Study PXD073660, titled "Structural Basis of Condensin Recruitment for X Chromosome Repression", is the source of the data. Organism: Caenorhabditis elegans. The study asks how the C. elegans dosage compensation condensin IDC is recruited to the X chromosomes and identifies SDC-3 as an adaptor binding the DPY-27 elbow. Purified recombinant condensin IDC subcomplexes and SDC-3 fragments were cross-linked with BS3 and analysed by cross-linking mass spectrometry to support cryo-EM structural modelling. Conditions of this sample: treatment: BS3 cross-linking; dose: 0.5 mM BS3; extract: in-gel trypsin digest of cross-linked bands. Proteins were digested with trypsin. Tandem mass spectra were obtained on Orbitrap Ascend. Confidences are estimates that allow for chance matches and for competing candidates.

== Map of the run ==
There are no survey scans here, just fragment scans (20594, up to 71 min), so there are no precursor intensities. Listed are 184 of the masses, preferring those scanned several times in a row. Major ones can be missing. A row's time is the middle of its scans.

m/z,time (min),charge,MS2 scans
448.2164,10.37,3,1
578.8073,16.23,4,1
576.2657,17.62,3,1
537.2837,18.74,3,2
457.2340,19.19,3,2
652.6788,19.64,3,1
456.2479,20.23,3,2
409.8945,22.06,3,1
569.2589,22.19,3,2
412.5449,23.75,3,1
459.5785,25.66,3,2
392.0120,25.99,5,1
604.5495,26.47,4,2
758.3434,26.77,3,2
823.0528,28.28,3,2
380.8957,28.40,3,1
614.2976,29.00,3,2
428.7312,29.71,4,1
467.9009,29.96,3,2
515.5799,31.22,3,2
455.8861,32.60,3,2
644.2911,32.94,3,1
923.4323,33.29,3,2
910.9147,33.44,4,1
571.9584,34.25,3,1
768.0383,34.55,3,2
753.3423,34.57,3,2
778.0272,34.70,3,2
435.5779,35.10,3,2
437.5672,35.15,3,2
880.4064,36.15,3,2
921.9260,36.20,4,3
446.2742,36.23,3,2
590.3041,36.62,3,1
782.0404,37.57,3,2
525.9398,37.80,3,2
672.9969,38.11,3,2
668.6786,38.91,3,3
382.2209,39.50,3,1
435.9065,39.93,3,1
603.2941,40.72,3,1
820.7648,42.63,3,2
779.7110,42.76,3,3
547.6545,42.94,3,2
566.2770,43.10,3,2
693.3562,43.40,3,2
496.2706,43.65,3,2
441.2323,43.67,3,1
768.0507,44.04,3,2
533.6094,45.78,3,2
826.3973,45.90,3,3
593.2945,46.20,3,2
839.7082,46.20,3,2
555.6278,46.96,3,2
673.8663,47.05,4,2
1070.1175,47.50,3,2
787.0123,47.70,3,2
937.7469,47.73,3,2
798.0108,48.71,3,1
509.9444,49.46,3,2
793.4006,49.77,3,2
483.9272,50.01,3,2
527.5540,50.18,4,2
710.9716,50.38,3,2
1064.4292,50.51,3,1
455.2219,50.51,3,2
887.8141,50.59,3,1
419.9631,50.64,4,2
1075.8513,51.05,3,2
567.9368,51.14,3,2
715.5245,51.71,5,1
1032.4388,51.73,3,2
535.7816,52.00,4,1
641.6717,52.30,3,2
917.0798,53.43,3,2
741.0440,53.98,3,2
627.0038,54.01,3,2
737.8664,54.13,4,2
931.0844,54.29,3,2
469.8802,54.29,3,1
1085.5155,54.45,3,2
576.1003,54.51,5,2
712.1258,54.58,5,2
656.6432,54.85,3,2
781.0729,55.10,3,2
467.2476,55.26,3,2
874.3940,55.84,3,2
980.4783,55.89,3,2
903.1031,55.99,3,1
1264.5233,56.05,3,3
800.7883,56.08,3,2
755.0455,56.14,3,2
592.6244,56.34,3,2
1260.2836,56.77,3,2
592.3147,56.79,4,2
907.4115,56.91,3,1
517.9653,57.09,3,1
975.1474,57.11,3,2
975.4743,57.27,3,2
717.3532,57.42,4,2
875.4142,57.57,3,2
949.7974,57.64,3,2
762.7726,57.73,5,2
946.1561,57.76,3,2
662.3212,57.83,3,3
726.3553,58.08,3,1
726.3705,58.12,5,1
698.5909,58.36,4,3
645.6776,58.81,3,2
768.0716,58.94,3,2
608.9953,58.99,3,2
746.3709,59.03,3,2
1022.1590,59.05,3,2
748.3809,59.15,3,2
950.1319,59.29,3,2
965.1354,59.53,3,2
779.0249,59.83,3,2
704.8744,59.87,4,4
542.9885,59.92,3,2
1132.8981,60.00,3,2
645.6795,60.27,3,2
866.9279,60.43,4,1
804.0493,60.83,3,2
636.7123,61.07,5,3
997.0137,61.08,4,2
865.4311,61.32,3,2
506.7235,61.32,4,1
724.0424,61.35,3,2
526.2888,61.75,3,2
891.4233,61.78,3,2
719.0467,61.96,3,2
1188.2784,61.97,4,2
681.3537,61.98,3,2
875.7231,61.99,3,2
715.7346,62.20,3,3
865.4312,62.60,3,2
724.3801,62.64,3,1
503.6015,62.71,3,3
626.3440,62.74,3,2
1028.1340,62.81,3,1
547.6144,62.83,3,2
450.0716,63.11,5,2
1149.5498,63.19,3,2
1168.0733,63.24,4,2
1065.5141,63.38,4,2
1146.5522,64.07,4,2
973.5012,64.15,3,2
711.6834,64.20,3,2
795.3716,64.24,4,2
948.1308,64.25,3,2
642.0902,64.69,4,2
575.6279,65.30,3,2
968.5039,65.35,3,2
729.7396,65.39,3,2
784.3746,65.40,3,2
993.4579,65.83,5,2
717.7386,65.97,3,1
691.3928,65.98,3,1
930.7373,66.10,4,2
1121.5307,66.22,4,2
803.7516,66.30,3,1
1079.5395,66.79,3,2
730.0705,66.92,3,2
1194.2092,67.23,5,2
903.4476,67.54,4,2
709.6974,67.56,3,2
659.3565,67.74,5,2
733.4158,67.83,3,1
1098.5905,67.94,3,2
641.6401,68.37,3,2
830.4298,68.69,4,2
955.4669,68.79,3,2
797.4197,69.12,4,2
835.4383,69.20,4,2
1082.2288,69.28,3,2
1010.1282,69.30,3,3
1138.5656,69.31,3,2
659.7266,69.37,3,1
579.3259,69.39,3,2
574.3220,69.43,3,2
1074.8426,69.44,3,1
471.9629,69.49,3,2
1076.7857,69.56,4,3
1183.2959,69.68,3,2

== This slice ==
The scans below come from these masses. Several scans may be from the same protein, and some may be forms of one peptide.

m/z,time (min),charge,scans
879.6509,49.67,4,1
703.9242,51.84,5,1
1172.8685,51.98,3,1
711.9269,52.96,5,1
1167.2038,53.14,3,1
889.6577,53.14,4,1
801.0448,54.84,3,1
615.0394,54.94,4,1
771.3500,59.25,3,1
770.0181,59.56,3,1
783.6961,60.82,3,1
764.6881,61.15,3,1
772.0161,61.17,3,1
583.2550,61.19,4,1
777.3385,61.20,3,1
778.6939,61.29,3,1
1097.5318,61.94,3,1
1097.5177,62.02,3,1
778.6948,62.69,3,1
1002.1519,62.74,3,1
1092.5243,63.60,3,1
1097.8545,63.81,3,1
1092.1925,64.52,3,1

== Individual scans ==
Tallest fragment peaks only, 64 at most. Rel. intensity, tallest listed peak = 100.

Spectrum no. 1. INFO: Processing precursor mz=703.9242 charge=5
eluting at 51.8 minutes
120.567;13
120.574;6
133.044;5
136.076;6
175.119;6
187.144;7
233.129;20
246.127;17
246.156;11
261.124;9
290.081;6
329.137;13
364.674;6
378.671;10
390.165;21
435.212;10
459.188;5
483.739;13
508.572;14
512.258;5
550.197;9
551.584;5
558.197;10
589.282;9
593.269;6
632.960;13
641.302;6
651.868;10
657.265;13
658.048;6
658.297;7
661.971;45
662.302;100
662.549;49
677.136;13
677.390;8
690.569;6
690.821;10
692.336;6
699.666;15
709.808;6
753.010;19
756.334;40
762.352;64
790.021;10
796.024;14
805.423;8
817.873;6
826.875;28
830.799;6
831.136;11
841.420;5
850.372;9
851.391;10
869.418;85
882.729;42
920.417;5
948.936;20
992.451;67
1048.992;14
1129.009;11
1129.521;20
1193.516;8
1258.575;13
Candidate: M(ox)TDGHVVLPYEC(cam)ISMIEPHREAYEEHEAR via the M+1 peak
Conf.: 0.95
Other possibilities: MTDGH(ox)VVLPYEC(cam)ISMIEPHREAYEEHEAR via the M+1 peak (prob. 0.05)
The fragments leave the site open.
Source protein: Chromosome condensation protein dpy-27 (dpy-27, P48996)
What each peak is (best match):
ion	m/z
y1	175.119
y2	246.156
y4	512.258
y5	641.302
y12(2+)	762.352
y12(3+)	508.572
y13(2+)	826.875
y13(3+)	551.584
y14(3+)	589.282
y15(2+)	948.936
y15(3+)	632.960
y16(2+)	992.451
y16(3+)	661.971
y17(2+)	1048.992
y17(3+)	699.666
y18(2+)	1129.009
y18(3+)	753.010
y19(3+)	796.024
y20(3+)	850.372
y21(3+)	882.729
y22(3+)	920.417
b5	558.197
b6	657.265
b6(2+)	329.137
b7	756.334
b7(2+)	378.671
b8	869.418
b8(2+)	435.212
b9(2+)	483.739
b11	1258.575
b12(2+)	709.808
y13-18(2+)	817.873
b6-64	593.269
b7-64	692.336
b8-64	805.423
a8	841.420
int(PY-28)	233.129
int(PY)	261.124
int(EC(cam))	290.081
int(PYE)	390.165
int(PYEC(cam))	550.197
Imm-C(cam)	133.044
Imm-Y	136.076
y16(3+) M+1	662.302

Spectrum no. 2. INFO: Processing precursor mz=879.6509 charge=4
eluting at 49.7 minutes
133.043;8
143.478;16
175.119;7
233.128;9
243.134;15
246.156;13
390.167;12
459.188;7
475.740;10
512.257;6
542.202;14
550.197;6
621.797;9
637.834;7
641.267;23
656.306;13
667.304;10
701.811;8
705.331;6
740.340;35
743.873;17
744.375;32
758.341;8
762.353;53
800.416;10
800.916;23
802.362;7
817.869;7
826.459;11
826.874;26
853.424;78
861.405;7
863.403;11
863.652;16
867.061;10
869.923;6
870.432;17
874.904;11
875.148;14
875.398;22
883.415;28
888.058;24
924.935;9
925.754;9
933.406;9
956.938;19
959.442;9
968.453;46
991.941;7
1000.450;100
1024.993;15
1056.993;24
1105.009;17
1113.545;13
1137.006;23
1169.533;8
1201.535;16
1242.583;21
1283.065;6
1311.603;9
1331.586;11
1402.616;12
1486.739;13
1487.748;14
Candidate: MTDGHVVLPYEC(cam)ISM(ox)IEPHREAYEEHEAR via the M+1 peak
Conf.: 0.99
Source protein: Chromosome condensation protein dpy-27 (dpy-27, P48996)
What each peak is:
ion	m/z
y1	175.119
y2	246.156
y4	512.257
y7	933.406
y12(2+)	762.353
y13(2+)	826.874
y14(2+)	883.415
y15(2+)	956.938
y16(2+)	1000.450
y16(3+)	667.304
y17(2+)	1056.993
y18(2+)	1137.006
y19(2+)	1201.535
y20(2+)	1283.065
y21(2+)	1331.586
y21(3+)	888.058
y22(3+)	925.754
b5	542.202
b6	641.267
b7	740.340
b8	853.424
b9(2+)	475.740
b10	1113.545
b11	1242.583
b11(2+)	621.797
b12	1402.616
b12(2+)	701.811
b22(3+)	861.405
y13-18(2+)	817.869
y15-64(2+)	924.935
y16-64(2+)	968.453
y16-17(2+)	991.941
y17-64(2+)	1024.993
y18-64(2+)	1105.009
y19-64(2+)	1169.533
parent-64(4+)	863.403
parent-18(4+)	874.904
parent-17(4+)	875.148
int(IE)	243.134
int(PYE)	390.167
int(PYEC(cam))	550.197
Imm-C(cam)	133.043
parent-64(4+) M+1	863.652
parent-17(4+) M+1	875.398

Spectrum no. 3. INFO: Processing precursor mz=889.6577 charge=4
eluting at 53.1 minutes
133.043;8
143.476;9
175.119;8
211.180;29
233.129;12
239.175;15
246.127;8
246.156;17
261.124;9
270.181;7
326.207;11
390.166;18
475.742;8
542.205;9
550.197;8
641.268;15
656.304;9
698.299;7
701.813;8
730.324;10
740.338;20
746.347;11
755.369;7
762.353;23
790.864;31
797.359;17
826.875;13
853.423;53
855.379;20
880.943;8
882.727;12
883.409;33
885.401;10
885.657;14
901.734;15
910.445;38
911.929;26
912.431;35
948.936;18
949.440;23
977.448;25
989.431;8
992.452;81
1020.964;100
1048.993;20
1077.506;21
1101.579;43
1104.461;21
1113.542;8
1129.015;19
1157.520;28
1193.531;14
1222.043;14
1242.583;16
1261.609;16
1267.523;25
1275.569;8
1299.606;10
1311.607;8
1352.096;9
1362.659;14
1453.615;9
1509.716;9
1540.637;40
Candidate: MTDGHVVLPYEC(cam)ISMIEPH(cam)REAYEEHEAR
Conf.: 0.15
Other possibilities: MTDGHVVLPYEC(cam)ISMIEPHREAYEEH(cam)EAR (prob. 0.15); MTDGHVVLPYE(cam)C(cam)ISMIEPHREAYEEHEAR (prob. 0.05); MTDGHVVLPYEC(cam)ISMIEPHREAYEE(cam)HEAR (prob. 0.05); another sequence or form (prob. 0.60)
The fragments leave the site open.
Source protein: Chromosome condensation protein dpy-27 (dpy-27, P48996), if the peptide is right
What each peak is (best match):
ion	m/z
y1	175.119
y2	246.156
y12(2+)	790.864
y13(2+)	855.379
y14(2+)	911.929
y15(2+)	977.448
y16(2+)	1020.964
y17(2+)	1077.506
y18(2+)	1157.520
y19(2+)	1222.043
y21(2+)	1352.096
y21(3+)	901.734
b5	542.205
b6	641.268
b7	740.338
b8	853.423
b9(2+)	475.742
b10	1113.542
b11	1242.583
b12(2+)	701.813
parent-17(4+)	885.401
int(PYE)	390.166
int(PYEC(cam))	550.197
Imm-C(cam)	133.043
parent-17(4+) M+1	885.657
y14(2+) M+1	912.431

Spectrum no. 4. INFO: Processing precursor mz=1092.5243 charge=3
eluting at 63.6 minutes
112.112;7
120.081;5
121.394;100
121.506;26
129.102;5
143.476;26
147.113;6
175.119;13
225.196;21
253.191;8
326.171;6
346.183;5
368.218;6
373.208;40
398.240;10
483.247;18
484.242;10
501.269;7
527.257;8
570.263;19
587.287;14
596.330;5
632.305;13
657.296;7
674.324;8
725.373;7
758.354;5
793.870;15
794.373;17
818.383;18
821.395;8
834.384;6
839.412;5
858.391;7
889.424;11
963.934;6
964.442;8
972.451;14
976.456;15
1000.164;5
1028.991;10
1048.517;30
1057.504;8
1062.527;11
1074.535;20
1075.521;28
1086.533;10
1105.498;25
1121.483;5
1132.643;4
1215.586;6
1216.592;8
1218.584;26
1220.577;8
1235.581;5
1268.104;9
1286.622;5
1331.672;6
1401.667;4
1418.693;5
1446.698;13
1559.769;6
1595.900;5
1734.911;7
Candidate: IIDDLENK(carb)TMADNAELDIIESAWMQPEK
Conf.: 0.50
Other possibilities: (carb)-IIDDLENKTMADNAELDIIESAWMQPEK (prob. 0.35); another sequence or form (prob. 0.15)
The fragments leave the site open.
Source protein: Chromosome condensation protein dpy-27 (dpy-27, P48996)
What each peak is (best match):
ion	m/z
y1	147.113
y3	373.208
y4	501.269
y5	632.305
y6	818.383
y7	889.424
y8	976.456
y9	1105.498
y10	1218.584
y11	1331.672
y12	1446.698
y13	1559.769
b10	1216.592
b14(2+)	794.373
y1-18	129.102
y4-18	483.247
y4-17	484.242
y24-17(2+)	1401.667
b17-18(2+)	963.934
b17-17(2+)	964.442
b22-18(2+)	1220.577
parent-18(3+)	1086.533

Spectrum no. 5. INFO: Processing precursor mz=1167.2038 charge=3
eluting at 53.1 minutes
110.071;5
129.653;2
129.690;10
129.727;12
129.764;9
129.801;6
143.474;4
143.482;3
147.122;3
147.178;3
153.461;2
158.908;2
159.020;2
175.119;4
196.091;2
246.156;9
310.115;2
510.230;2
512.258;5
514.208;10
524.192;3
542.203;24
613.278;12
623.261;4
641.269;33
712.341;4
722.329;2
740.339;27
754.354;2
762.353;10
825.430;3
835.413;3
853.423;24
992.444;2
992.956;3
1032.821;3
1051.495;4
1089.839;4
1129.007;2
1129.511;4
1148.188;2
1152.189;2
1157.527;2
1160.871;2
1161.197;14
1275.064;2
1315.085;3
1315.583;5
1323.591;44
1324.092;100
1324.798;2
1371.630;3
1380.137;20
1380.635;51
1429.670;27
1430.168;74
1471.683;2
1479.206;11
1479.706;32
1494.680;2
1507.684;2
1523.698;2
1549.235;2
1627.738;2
Candidate: MTDGHVVLPYEC(cam)ISMIEPHREAYEEHEAR via the M+1 peak
Conf.: 0.90
Source protein: Chromosome condensation protein dpy-27 (dpy-27, P48996)
What each peak is:
ion	m/z
y1	175.119
y2	246.156
y4	512.258
y12	1523.698
y12(2+)	762.353
y16(2+)	992.444
y18(2+)	1129.007
y20(2+)	1275.064
y21(2+)	1323.591
y22(2+)	1380.137
y24(2+)	1479.206
b5	542.203
b6	641.269
b7	740.339
b8	853.423
y21-17(2+)	1315.085
y22-17(2+)	1371.630
b5-18	524.192
b6-18	623.261
b7-18	722.329
b8-18	835.413
a5	514.208
a6	613.278
a7	712.341
a8	825.430
parent-18(3+)	1160.871
parent-17(3+)	1161.197
int(DGH)	310.115
Imm-H	110.071
y18(2+) M+1	1129.511
y21-17(2+) M+1	1315.583
y21(2+) M+1	1324.092
y22(2+) M+1	1380.635
y24(2+) M+1	1479.706

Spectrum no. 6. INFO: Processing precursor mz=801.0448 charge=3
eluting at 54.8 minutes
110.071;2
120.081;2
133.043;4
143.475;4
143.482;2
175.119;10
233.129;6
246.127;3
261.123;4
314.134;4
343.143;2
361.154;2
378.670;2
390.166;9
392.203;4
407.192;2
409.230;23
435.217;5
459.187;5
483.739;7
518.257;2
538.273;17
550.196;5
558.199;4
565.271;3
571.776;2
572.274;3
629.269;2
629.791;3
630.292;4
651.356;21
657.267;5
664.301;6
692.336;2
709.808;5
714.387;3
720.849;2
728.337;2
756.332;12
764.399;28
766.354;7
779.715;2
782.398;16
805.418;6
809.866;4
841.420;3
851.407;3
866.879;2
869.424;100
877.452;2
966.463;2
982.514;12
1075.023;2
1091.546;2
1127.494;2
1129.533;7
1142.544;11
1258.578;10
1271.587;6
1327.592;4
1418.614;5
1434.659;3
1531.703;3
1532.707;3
Candidate: M(ox)TDGHVVLPYEC(cam)ISMIEPHR via the M+1 peak
Conf.: 0.95
Source protein: Chromosome condensation protein dpy-27 (dpy-27, P48996)
What each peak is:
ion	m/z
y1	175.119
y3	409.230
y4	538.273
y5	651.356
y6	782.398
y8	982.514
y9	1142.544
y9(2+)	571.776
y10	1271.587
y11	1434.659
b5	558.199
b6	657.267
b7	756.332
b7(2+)	378.670
b8	869.424
b8(2+)	435.217
b9	966.463
b9(2+)	483.739
b10	1129.533
b10(2+)	565.271
b11	1258.578
b11(2+)	629.791
b12	1418.614
b12(2+)	709.808
b13	1531.703
b13(2+)	766.354
b14(2+)	809.866
y3-17	392.203
b7-64	692.336
b8-64	805.418
b8-18	851.407
a6	629.269
a7	728.337
a8	841.420
int(PY-28)	233.129
int(PY)	261.123
int(C(cam)IS-18)	343.143
int(C(cam)IS)	361.154
int(PYE)	390.166
int(PYEC(cam))	550.196
Imm-H	110.071
Imm-C(cam)	133.043
y9(2+) M+1	572.274
b11(2+) M+1	630.292
b13 M+1	1532.707

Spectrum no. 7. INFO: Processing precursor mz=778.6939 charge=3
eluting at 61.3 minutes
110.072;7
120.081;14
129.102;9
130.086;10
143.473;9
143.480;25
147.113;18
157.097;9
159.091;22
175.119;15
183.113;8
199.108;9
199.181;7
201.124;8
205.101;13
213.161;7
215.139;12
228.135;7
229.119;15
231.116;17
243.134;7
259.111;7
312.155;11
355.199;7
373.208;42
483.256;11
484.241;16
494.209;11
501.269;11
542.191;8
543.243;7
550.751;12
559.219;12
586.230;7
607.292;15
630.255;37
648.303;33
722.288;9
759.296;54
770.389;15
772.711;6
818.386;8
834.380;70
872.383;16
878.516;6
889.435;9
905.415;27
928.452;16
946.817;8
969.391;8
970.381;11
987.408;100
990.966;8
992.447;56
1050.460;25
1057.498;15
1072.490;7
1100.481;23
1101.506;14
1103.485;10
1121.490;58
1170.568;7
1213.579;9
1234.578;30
Candidate: (+26)-TMADNAELDIIESAWM(ox)QPEK
Conf.: 0.25
Other possibilities: another sequence or form (prob. 0.75)
Source protein: Chromosome condensation protein dpy-27 (dpy-27, P48996), if the peptide is right
What each peak is:
ion	m/z
y1	147.113
y3	373.208
y4	501.269
y5	648.303
y6	834.380
y7	905.415
y8	992.447
y9	1121.490
y10	1234.578
b2	259.111
b5	559.219
b6	630.255
b7	759.296
b8	872.383
b9	987.408
b10	1100.481
b11	1213.579
y1-18	129.102
y1-17	130.086
y3-18	355.199
y4-18	483.256
y4-17	484.241
y8-64	928.452
y9-64	1057.498
y9-18	1103.485
b5-17	542.191
b9-18	969.391
b9-17	970.381
a2	231.116
int(LD-28)	201.124
int(EL-28)	215.139
int(LD)	229.119
int(EL)	243.134
Imm-W	159.091

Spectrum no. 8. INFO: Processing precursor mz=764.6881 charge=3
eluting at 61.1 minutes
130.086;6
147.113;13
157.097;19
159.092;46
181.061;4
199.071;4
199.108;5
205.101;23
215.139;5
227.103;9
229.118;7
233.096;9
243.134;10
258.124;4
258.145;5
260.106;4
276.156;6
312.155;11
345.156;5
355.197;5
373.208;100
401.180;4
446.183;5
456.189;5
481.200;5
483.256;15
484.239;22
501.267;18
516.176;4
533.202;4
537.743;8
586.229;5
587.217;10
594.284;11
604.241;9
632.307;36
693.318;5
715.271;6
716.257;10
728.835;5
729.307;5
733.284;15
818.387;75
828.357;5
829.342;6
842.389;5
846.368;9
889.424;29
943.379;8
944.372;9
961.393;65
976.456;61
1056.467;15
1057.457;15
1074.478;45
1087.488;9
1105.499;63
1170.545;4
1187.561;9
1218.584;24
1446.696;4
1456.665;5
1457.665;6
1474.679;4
Candidate: TMADNAELDIIESAWMQPEK
Conf.: 0.99
Source protein: Chromosome condensation protein dpy-27 (dpy-27, P48996)
What each peak is:
ion	m/z
y1	147.113
y2	276.156
y3	373.208
y4	501.267
y5	632.307
y6	818.387
y7	889.424
y8	976.456
y9	1105.499
y10	1218.584
y12	1446.696
b2	233.096
b5	533.202
b6	604.241
b7	733.284
b8	846.368
b9	961.393
b10	1074.478
b11	1187.561
b14	1474.679
y1-17	130.086
y2-18	258.145
y3-18	355.197
y4-18	483.256
y4-17	484.239
y6-17(2+)	401.180
y9-18	1087.488
b5-17	516.176
b6-18	586.229
b6-17	587.217
b7-18	715.271
b7-17	716.257
b8-18	828.357
b8-17	829.342
b9-18	943.379
b9-17	944.372
b10-18	1056.467
b10-17	1057.457
b11-17	1170.545
b14-18	1456.665
a2	205.101
int(PE-28)	199.108
int(EL-28)	215.139
int(PE)	227.103
int(LD)	229.118
int(EL)	243.134
int(AW)	258.124
int(MQ)	260.106
int(SAW)	345.156
int(WMQ)	446.183
Imm-W	159.092
b14-18 M+1	1457.665

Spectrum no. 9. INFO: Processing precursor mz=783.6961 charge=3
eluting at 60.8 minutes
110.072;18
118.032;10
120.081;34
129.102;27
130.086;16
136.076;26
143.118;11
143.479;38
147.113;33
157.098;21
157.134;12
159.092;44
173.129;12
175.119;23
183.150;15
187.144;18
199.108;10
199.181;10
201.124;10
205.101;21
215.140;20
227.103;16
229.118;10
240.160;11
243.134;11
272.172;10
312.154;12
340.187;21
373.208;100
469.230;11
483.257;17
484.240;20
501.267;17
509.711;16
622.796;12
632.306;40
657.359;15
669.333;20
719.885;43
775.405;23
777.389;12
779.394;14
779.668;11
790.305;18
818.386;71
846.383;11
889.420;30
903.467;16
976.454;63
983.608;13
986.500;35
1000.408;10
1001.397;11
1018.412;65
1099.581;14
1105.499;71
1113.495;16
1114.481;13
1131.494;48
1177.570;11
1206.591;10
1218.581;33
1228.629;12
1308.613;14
Candidate: TMAD(cam)NAELDIIESAWMQPEK
Conf.: 0.30
Other possibilities: TMADNAE(cam)LDIIESAWMQPEK (prob. 0.30); TM(cam)ADNAELDIIESAWMQPEK (prob. 0.10); another sequence or form (prob. 0.30)
The fragments leave the site open.
Source protein: Chromosome condensation protein dpy-27 (dpy-27, P48996), if the peptide is right
What each peak is (best match):
ion	m/z
y1	147.113
y3	373.208
y4	501.267
y5	632.306
y6	818.386
y7	889.420
y8	976.454
y9	1105.499
y10	1218.581
b7	790.305
b9	1018.412
b10	1131.494
y1-18	129.102
y1-17	130.086
y4-18	483.257
y4-17	484.240
b9-18	1000.408
b10-18	1113.495
b10-17	1114.481
a2	205.101
int(PE-28)	199.108
int(LD-28)	201.124
int(EL-28)	215.140
int(PE)	227.103
int(LD)	229.118
int(EL)	243.134
Imm-W	159.092

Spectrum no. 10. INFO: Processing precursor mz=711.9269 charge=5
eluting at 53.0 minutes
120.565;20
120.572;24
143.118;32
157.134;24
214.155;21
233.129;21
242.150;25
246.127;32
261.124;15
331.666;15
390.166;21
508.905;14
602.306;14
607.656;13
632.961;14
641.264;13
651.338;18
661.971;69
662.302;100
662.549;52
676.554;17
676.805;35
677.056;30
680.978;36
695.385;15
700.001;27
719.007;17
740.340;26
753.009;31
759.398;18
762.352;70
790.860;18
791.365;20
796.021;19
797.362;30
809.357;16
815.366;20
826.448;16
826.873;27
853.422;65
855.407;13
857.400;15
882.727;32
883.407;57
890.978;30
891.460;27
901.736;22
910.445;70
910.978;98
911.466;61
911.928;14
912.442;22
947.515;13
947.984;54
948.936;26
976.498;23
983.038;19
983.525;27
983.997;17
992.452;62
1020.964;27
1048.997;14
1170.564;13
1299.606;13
Candidate: unassigned

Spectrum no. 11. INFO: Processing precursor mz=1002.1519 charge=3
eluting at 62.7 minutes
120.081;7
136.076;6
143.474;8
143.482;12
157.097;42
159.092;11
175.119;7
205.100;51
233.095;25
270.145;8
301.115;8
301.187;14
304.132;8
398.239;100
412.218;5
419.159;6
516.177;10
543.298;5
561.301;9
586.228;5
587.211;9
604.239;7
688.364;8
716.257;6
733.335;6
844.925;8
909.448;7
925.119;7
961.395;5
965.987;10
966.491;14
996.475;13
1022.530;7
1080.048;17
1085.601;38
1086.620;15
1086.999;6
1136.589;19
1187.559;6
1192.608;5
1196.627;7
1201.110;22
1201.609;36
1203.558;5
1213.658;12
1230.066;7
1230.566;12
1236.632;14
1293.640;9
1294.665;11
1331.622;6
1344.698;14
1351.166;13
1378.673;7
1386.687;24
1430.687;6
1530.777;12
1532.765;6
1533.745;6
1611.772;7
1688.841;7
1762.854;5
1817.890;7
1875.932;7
Against scan 8, the neutral mass is about 712.39 Da heavier. The peaks in common include scan 8's b2, b6, b9 and b11. Shifted by that mass: scan 8's y3 to 1085.601 (y9 here), y4 to 1213.658 (y10 here), y5 to 1344.698 (y11 here), y6 to 1530.777 (y12 here), y8 to 1688.841 (y14 here).
Candidate: TMADNAELDIIESAWMQPEK(cam)LYPPGK
Conf.: 0.50
Other possibilities: TMADNAELDIIESAWMQPE(cam)KLYPPGK (prob. 0.20); another sequence or form (prob. 0.30)
The fragments leave the site open.
Source protein: Chromosome condensation protein dpy-27 (dpy-27, P48996), if the peptide is right
What each peak is (best match):
ion	m/z
y3	301.187
y4	398.239
y5	561.301
y9	1085.601
y9(2+)	543.298
y10	1213.658
y11	1344.698
y12	1530.777
y14	1688.841
y14(2+)	844.925
y15	1817.890
y15(2+)	909.448
y16(2+)	965.987
y17(2+)	1022.530
y18(2+)	1080.048
y19(2+)	1136.589
y20(2+)	1201.110
y21(2+)	1236.632
y22(2+)	1293.640
y23(2+)	1351.166
y24(2+)	1386.687
b2	233.095
b3	304.132
b4	419.159
b6	604.239
b9	961.395
b11	1187.559
y10-17	1196.627
y20-17(2+)	1192.608
b5-17	516.177
b6-18	586.228
b6-17	587.211
b7-17	716.257
a2	205.100
parent-17(3+)	996.475
int(ADN)	301.115
int(PEK(cam))	412.218
int(PEK(cam)LY)	688.364
Imm-Y	136.076
Imm-W	159.092
y16(2+) M+1	966.491
y20(2+) M+1	1201.609

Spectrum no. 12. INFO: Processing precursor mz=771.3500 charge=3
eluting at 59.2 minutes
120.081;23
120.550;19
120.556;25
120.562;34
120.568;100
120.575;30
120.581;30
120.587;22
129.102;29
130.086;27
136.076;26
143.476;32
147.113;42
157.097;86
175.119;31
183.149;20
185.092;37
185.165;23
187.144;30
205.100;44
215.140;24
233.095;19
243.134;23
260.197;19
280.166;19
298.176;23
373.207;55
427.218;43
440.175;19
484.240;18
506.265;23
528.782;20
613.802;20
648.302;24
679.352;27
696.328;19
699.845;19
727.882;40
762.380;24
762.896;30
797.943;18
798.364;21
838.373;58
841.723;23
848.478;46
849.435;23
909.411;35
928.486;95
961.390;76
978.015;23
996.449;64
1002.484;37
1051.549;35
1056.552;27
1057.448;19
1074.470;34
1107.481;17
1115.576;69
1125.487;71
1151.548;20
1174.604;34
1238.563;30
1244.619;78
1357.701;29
Compared with scan 8, the neutral mass is about 19.99 Da heavier. Shared peaks include scan 8's b2, b9, b10, y1 and y3. Shifted by that mass: that scan's y6 to 838.373, y7 to 909.411, y8 to 996.449, y9 to 1125.487, y10 to 1238.563.
Candidate: TMADNAELDIIESAW(kyn)M(ox)QPEK
Conf.: 0.90
Source protein: Chromosome condensation protein dpy-27 (dpy-27, P48996)
What each peak is:
ion	m/z
y1	147.113
y3	373.207
y5	648.302
y6	838.373
y7	909.411
y8	996.449
y9	1125.487
y10	1238.563
b2	233.095
b9	961.390
b10	1074.470
y1-18	129.102
y1-17	130.086
y4-17	484.240
y9-18	1107.481
b10-17	1057.448
a2	205.100

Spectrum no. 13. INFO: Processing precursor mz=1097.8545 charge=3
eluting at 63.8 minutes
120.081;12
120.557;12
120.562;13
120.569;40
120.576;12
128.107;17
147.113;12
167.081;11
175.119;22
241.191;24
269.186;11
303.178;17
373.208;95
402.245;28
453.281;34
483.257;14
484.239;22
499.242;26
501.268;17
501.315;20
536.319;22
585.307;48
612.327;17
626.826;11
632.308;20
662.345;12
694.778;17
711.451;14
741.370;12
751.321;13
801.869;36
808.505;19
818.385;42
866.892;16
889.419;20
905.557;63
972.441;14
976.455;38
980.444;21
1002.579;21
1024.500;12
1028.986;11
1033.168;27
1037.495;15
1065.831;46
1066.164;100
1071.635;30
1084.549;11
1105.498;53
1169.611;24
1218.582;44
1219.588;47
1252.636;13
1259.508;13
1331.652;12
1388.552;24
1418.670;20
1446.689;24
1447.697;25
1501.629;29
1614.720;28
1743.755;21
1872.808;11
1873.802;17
Candidate: IIDDLENK(carb)TM(ox)ADNAELDIIESAWMQPEK
Conf.: 0.30
Other possibilities: (carb)-IIDDLENKTM(ox)ADNAELDIIESAWMQPEK (prob. 0.05); another sequence or form (prob. 0.65)
The fragments leave the site open.
Source protein: Chromosome condensation protein dpy-27 (dpy-27, P48996), if the peptide is right
What each peak is (best match):
ion	m/z
y1	147.113
y3	373.208
y4	501.268
y5	632.308
y6	818.385
y7	889.419
y8	976.455
y9	1105.498
y10	1218.582
y11	1331.652
y12	1446.689
b15(2+)	866.892
b18(2+)	1037.495
y4-18	483.257
y4-17	484.239
b17-17(2+)	972.441
b18-17(2+)	1028.986
y10 M+1	1219.588
y12 M+1	1447.697

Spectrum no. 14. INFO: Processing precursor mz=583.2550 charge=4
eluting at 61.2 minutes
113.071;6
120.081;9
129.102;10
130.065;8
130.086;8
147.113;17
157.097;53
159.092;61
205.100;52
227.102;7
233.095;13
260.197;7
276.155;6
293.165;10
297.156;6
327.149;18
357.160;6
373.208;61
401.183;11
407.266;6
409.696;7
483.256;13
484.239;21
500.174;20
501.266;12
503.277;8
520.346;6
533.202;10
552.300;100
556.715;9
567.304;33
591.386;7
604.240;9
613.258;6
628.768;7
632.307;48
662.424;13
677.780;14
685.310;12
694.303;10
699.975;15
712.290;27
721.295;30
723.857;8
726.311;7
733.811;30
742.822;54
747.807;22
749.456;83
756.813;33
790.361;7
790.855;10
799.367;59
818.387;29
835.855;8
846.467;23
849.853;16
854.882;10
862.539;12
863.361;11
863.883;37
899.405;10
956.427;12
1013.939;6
Candidate: unassigned

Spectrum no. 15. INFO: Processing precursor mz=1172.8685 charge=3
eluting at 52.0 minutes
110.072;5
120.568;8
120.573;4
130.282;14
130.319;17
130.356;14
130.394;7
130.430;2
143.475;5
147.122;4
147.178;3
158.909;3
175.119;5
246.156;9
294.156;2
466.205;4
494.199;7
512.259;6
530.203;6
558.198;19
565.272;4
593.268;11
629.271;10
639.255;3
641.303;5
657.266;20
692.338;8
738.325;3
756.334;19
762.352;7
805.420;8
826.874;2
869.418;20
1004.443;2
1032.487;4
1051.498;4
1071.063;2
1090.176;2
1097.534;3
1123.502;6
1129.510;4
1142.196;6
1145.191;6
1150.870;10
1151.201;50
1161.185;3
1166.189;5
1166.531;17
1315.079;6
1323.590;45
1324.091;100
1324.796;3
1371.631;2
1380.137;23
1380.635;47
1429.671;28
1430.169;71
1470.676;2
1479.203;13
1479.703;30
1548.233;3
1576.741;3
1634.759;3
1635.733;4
Candidate: M(ox)TDGHVVLPYEC(cam)ISMIEPHREAYEEHEAR via the M+2 peak
Conf.: 0.85
Other possibilities: another sequence or form (prob. 0.15)
Source protein: Chromosome condensation protein dpy-27 (dpy-27, P48996)
What each peak is:
ion	m/z
y1	175.119
y2	246.156
y4	512.259
y5	641.303
y8	1004.443
y12(2+)	762.352
y13(2+)	826.874
y21(2+)	1323.590
y22(2+)	1380.137
y23(2+)	1429.671
y24(2+)	1479.203
b5	558.198
b6	657.266
b7	756.334
b8	869.418
b10(2+)	565.272
y21-17(2+)	1315.079
y24-17(2+)	1470.676
b5-64	494.199
b6-64	593.268
b6-18	639.255
b7-64	692.338
b7-18	738.325
b8-64	805.420
a5	530.203
a6	629.271
parent-64(3+)	1150.870
parent-18(3+)	1166.189
parent-17(3+)	1166.531
int(GHV)	294.156
Imm-H	110.072
parent-64(3+) M+1	1151.201
y21(2+) M+1	1324.091
y22(2+) M+1	1380.635
y23(2+) M+1	1430.169
y24(2+) M+1	1479.703

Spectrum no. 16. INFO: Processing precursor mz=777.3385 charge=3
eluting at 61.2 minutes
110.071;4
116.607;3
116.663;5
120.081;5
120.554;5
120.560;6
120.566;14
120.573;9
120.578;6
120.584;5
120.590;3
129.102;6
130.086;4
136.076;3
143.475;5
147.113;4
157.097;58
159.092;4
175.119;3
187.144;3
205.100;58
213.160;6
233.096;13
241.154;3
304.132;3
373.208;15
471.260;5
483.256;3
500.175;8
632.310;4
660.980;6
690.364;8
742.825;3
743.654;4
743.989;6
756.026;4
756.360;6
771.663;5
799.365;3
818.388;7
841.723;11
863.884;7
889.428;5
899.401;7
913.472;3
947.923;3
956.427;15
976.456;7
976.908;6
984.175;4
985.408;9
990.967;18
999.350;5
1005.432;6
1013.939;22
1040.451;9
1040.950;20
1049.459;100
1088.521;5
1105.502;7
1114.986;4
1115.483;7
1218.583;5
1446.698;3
Compared with scan 8, this peptide measures about 37.95 Da heavier. Recurring here: that scan's y1, y3, y5, y6, y7, y8, y9 and y10. Moved by the same mass: scan 8's b9 to 999.350.
Candidate: TMADNAELDIIESAWMQPEK with a calcium ion in place of two protons (+37.947 Da) (unlocalised)
Conf.: 0.90
Source protein: Chromosome condensation protein dpy-27 (dpy-27, P48996)
What each peak is:
ion	m/z
y1	147.113
y3	373.208
y5	632.310
y6	818.388
y7	889.428
y8	976.456
y9	1105.502
y10	1218.583
y12(2+)	742.825
y13(2+)	799.365
y14(2+)	863.884
y15(2+)	899.401
y16(2+)	956.427
y17(2+)	1013.939
y18(2+)	1049.459
y19(2+)	1114.986
y19(3+)	743.654
b2	233.096
b3	304.132
b9	999.350
y1-18	129.102
y1-17	130.086
y4-18	483.256
y16-17(2+)	947.923
y17-17(2+)	1005.432
y18-18(2+)	1040.451
y18-17(2+)	1040.950
a2	205.100
parent-17(3+)	771.663
Imm-W	159.092
y19(3+) M+1	743.989
y19(2+) M+1	1115.483

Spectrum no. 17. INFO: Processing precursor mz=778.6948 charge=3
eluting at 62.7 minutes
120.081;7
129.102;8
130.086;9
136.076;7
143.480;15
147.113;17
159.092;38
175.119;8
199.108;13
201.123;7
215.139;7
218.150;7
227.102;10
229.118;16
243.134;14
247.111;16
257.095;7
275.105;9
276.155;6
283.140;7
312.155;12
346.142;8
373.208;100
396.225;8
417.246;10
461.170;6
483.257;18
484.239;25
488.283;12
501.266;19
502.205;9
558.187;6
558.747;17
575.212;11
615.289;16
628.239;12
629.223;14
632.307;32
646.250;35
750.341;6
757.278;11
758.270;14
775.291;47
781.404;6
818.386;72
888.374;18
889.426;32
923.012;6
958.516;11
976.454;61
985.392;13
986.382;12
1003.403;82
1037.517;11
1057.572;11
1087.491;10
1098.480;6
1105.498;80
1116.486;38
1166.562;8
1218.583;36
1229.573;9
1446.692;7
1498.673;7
Candidate: (ac)-TMADNAELDIIESAWMQPEK
Conf.: 0.25
Other possibilities: another sequence or form (prob. 0.75)
Source protein: Chromosome condensation protein dpy-27 (dpy-27, P48996), if the peptide is right
What each peak is:
ion	m/z
y1	147.113
y2	276.155
y3	373.208
y4	501.266
y5	632.307
y6	818.386
y7	889.426
y8	976.454
y9	1105.498
y10	1218.583
y12	1446.692
b2	275.105
b3	346.142
b4	461.170
b5	575.212
b6	646.250
b7	775.291
b8	888.374
b9	1003.403
b10	1116.486
b11	1229.573
y1-18	129.102
y1-17	130.086
y4-18	483.257
y4-17	484.239
y9-18	1087.491
b2-18	257.095
b5-17	558.187
b6-18	628.239
b6-17	629.223
b7-18	757.278
b7-17	758.270
b9-18	985.392
b9-17	986.382
b10-18	1098.480
b14-18	1498.673
a2	247.111
int(PE-28)	199.108
int(LD-28)	201.123
int(EL-28)	215.139
int(PE)	227.102
int(LD)	229.118
int(EL)	243.134
Imm-W	159.092

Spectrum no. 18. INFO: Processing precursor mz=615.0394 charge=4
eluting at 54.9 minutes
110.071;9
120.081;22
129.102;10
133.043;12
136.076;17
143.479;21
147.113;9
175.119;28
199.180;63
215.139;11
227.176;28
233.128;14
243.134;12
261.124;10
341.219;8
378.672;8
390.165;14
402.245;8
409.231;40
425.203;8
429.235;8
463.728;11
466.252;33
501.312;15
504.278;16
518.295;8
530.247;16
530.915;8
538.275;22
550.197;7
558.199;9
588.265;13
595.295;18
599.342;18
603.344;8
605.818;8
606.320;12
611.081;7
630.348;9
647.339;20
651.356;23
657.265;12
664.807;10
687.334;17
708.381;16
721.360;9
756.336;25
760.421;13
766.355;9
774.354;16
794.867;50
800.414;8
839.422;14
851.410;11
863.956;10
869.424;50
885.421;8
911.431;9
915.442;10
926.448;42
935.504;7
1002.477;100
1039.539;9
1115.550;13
Candidate: M(ox)TDGHVVLPYEC(cam)ISMIE(cam)PHR
Conf.: 0.40
Other possibilities: M(ox)TDGHVVLPYEC(cam)ISMIEPH(cam)R (prob. 0.30); M(ox)TDGHVVLPYEC(cam)ISM(cam)IEPHR (prob. 0.05); another sequence or form (prob. 0.25)
The fragments leave the site open.
Source protein: Chromosome condensation protein dpy-27 (dpy-27, P48996), if the peptide is right
What each peak is (best match):
ion	m/z
y1	175.119
y3	409.231
y4	595.295
y5	708.381
y6	839.422
y7	926.448
y7(2+)	463.728
y8	1039.539
y10(2+)	664.807
y12(2+)	794.867
y12(3+)	530.247
y13(2+)	851.410
b5	558.199
b6	657.265
b7	756.336
b7(2+)	378.672
b8	869.424
b13(2+)	766.355
int(PYE)	390.165
int(PYEC(cam))	550.197
Imm-H	110.071
Imm-C(cam)	133.043
Imm-Y	136.076

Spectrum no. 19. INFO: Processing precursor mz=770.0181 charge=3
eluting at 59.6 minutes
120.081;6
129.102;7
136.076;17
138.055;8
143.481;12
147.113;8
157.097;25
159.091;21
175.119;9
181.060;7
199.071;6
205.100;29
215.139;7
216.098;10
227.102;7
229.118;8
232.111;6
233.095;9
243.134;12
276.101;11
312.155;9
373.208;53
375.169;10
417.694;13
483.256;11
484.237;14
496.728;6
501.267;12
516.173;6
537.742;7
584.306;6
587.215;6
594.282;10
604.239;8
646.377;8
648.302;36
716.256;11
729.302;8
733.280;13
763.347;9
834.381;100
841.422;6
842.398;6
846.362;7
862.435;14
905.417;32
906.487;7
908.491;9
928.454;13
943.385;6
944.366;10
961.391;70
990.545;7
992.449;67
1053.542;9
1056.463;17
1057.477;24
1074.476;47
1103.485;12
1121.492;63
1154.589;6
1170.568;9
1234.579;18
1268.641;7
Against scan 12, this peptide measures about 4.00 Da lighter. Shared peaks include scan 12's b2, b9, b10, y1, y3 and y5. Shifted by that mass: that scan's y6 to 834.381, y7 to 905.417, y8 to 992.449, y9 to 1121.492, y10 to 1234.579.
Candidate: TMADNAELDIIESAWM(ox)QPEK
Conf.: 0.99
Source protein: Chromosome condensation protein dpy-27 (dpy-27, P48996)
What each peak is:
ion	m/z
y1	147.113
y3	373.208
y4	501.267
y5	648.302
y6	834.381
y6(2+)	417.694
y7	905.417
y8	992.449
y8(2+)	496.728
y9	1121.492
y10	1234.579
b2	233.095
b6	604.239
b7	733.280
b8	846.362
b9	961.391
b10	1074.476
y1-18	129.102
y4-18	483.256
y4-17	484.237
y5-64	584.306
y7-64	841.422
y8-64	928.454
y9-18	1103.485
b5-17	516.173
b6-17	587.215
b7-17	716.256
b9-18	943.385
b9-17	944.366
b10-18	1056.463
a2	205.100
int(EL-28)	215.139
int(PE)	227.102
int(LD)	229.118
int(EL)	243.134
int(M(ox)Q)	276.101
Imm-W	159.091

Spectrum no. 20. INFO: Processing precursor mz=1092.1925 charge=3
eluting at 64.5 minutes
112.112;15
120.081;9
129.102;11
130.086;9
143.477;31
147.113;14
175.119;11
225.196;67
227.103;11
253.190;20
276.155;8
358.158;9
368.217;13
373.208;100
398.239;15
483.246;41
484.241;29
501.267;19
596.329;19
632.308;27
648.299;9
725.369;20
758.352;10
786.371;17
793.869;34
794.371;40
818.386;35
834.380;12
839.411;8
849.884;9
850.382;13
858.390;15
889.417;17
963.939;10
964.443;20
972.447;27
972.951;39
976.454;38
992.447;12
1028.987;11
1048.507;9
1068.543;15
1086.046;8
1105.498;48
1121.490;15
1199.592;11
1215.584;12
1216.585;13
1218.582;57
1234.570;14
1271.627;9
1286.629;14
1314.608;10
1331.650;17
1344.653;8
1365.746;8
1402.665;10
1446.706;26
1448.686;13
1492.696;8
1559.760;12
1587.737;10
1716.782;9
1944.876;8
Against scan 19, this peptide measures about 966.52 Da heavier. Recurring here: that scan's y1, y3 and y4.
Candidate: (+26)-IIDDLENKTM(ox)ADNAELDIIESAWMQPEK
Conf.: 0.85
Other possibilities: another sequence or form (prob. 0.15)
Source protein: Chromosome condensation protein dpy-27 (dpy-27, P48996)
What each peak is:
ion	m/z
y1	147.113
y2	276.155
y3	373.208
y4	501.267
y5	632.308
y6	818.386
y7	889.417
y8	976.454
y9	1105.498
y10	1218.582
y11	1331.650
y12	1446.706
y13	1559.760
b2	253.190
b3	368.217
b4	483.246
b5	596.329
b6	725.369
b7	839.411
b9	1068.543
b10	1215.584
b11	1286.629
b13(2+)	758.352
b14(2+)	793.869
b15(2+)	858.390
b17(2+)	972.447
b18(2+)	1028.987
y1-18	129.102
y1-17	130.086
y4-17	484.241
b15-17(2+)	849.884
b17-17(2+)	963.939
a1	112.112
a2	225.196
int(PE)	227.103
int(DLE)	358.158
b14(2+) M+1	794.371
b15-17(2+) M+1	850.382
b17-17(2+) M+1	964.443
b17(2+) M+1	972.951
b10 M+1	1216.585

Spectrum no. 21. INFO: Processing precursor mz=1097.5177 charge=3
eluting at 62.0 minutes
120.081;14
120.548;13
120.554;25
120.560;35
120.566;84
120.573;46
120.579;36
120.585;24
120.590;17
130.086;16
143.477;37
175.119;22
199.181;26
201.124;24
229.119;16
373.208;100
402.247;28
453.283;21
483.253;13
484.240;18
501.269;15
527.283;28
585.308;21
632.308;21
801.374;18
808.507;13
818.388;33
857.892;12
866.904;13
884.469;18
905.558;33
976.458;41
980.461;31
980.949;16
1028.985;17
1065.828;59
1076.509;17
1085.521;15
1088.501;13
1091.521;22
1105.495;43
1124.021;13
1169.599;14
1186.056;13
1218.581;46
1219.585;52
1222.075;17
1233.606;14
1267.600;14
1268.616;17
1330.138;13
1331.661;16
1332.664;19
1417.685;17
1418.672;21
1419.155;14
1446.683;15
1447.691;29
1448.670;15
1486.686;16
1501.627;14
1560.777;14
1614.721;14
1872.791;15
Candidate: no peptide assigned

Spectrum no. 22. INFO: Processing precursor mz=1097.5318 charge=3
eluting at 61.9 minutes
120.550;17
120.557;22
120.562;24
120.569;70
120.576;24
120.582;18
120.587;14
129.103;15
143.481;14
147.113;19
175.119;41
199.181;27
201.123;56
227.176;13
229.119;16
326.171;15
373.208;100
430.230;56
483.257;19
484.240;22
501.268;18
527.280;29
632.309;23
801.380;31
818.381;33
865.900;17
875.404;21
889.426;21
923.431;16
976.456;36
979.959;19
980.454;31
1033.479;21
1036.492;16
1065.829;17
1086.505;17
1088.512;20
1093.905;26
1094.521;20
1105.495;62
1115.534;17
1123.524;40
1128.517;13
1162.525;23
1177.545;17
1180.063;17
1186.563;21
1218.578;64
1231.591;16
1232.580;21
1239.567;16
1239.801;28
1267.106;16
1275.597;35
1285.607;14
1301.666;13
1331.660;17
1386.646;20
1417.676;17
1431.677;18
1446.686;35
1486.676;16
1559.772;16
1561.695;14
Compared with scan 20, the neutral mass is about 16.02 Da heavier. Shared peaks include scan 20's y6, y7, y8, y9, y10, y11, y12 and y13. Shifted by that mass, divided by the ion's charge: scan 20's b17(2+) to 980.454.
Candidate: IIDDLENK(me3)TM(ox)ADNAELDIIESAWMQPEK
Conf.: 0.60
Other possibilities: another sequence or form (prob. 0.40)
Source protein: Chromosome condensation protein dpy-27 (dpy-27, P48996), if the peptide is right
What each peak is:
ion	m/z
y1	147.113
y3	373.208
y4	501.268
y5	632.309
y6	818.381
y7	889.426
y8	976.456
y9	1105.495
y10	1218.578
y11	1331.660
y12	1446.686
y13	1559.772
b2	227.176
b12	1417.676
b17(2+)	980.454
y1-18	129.103
y4-18	483.257
y4-17	484.240
b24-18(2+)	1386.646
a2	199.181

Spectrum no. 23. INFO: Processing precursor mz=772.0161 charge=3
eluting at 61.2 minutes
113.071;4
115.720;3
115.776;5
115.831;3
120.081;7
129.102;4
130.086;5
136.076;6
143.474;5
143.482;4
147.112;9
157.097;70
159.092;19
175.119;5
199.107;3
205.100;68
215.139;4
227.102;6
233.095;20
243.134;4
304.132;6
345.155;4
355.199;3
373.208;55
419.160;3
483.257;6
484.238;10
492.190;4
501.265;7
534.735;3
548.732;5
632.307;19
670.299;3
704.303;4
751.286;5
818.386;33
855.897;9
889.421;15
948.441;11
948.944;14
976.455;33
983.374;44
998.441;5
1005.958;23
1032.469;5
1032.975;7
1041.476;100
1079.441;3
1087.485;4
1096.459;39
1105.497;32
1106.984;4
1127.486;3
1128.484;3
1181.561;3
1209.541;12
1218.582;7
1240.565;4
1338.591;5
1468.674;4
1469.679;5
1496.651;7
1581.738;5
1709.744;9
Relative to scan 8, this peptide measures about 21.98 Da heavier. Recurring here: that scan's y3, y4, y5, y6, y7, y8, y9 and y10. Shifted by that mass: scan 8's b9 to 983.374, b10 to 1096.459, b11 to 1209.541, b14 to 1496.651, y12 to 1468.674.
Candidate: TMADNAELDIIESAWMQPEK and a sodium ion in place of a proton (+21.982 Da), position not fixed by the fragments
Conf.: 0.90
Source protein: Chromosome condensation protein dpy-27 (dpy-27, P48996)
What each peak is:
ion	m/z
y1	147.112
y3	373.208
y4	501.265
y5	632.307
y6	818.386
y7	889.421
y8	976.455
y9	1105.497
y10	1218.582
y12	1468.674
y14(2+)	855.897
y16(2+)	948.441
y17(2+)	1005.958
y18(2+)	1041.476
b2	233.095
b3	304.132
b4	419.160
b9	983.374
b10	1096.459
b11	1209.541
b12	1338.591
b14	1496.651
y1-18	129.102
y1-17	130.086
y3-18	355.199
y4-18	483.257
y4-17	484.238
y9-18	1087.485
y18-18(2+)	1032.469
b10-17	1079.441
a2	205.100
int(PE-28)	199.107
int(EL-28)	215.139
int(PE)	227.102
int(EL)	243.134
int(SAW)	345.155
Imm-W	159.092
y16(2+) M+1	948.944
y18-18(2+) M+1	1032.975
y12 M+1	1469.679

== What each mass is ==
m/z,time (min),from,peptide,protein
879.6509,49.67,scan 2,MTDGHVVLPYEC(cam)ISM(ox)IEPHREAYEEHEAR via the M+1 peak,dpy-27
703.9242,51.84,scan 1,M(ox)TDGHVVLPYEC(cam)ISMIEPHREAYEEHEAR via the M+1 peak (site uncertain),dpy-27
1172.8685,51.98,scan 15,M(ox)TDGHVVLPYEC(cam)ISMIEPHREAYEEHEAR via the M+2 peak,dpy-27
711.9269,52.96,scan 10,unknown,-
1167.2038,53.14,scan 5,MTDGHVVLPYEC(cam)ISMIEPHREAYEEHEAR via the M+1 peak,dpy-27
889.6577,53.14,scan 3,MTDGHVVLPYEC(cam)ISMIEPH(cam)REAYEEHEAR (only a guess),"dpy-27, if the peptide is right"
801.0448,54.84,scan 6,M(ox)TDGHVVLPYEC(cam)ISMIEPHR via the M+1 peak,dpy-27
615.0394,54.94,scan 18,M(ox)TDGHVVLPYEC(cam)ISMIE(cam)PHR (only a guess),"dpy-27, if the peptide is right"
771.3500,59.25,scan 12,TMADNAELDIIESAW(kyn)M(ox)QPEK,dpy-27
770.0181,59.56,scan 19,TMADNAELDIIESAWM(ox)QPEK,dpy-27
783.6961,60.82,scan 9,TMAD(cam)NAELDIIESAWMQPEK (only a guess),"dpy-27, if the peptide is right"
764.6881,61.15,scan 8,TMADNAELDIIESAWMQPEK,dpy-27
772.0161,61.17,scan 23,"TMADNAELDIIESAWMQPEK and a sodium ion in place of a proton (+21.982 Da), position not fixed by the fragments",dpy-27
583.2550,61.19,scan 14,unknown,-
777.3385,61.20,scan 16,TMADNAELDIIESAWMQPEK with a calcium ion in place of two protons (+37.947 Da); the site is not settled,dpy-27
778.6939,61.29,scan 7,(+26)-TMADNAELDIIESAWM(ox)QPEK (only a guess),"dpy-27, if the peptide is right"
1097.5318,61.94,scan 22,IIDDLENK(me3)TM(ox)ADNAELDIIESAWMQPEK (uncertain),"dpy-27, if the peptide is right"
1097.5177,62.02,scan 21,unknown,-
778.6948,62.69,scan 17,(ac)-TMADNAELDIIESAWMQPEK (only a guess),"dpy-27, if the peptide is right"
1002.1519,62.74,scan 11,TMADNAELDIIESAWMQPEK(cam)LYPPGK (uncertain),"dpy-27, if the peptide is right"
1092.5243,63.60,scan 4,IIDDLENK(carb)TMADNAELDIIESAWMQPEK (site uncertain),dpy-27
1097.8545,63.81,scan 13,IIDDLENK(carb)TM(ox)ADNAELDIIESAWMQPEK (only a guess),"dpy-27, if the peptide is right"
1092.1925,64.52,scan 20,(+26)-IIDDLENKTM(ox)ADNAELDIIESAWMQPEK,dpy-27

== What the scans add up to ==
- Scans 1, 2, 4, 5, 6, 8, 12, 15, 16, 19, 20 and 23: 4 peptides of Chromosome condensation protein dpy-27 (dpy-27, P48996). These scans cover residues 1037-1064 and 1083-1111 of its 1469 residues. Scans 3, 7, 9, 11, 13, 17, 18 and 22 may belong here too.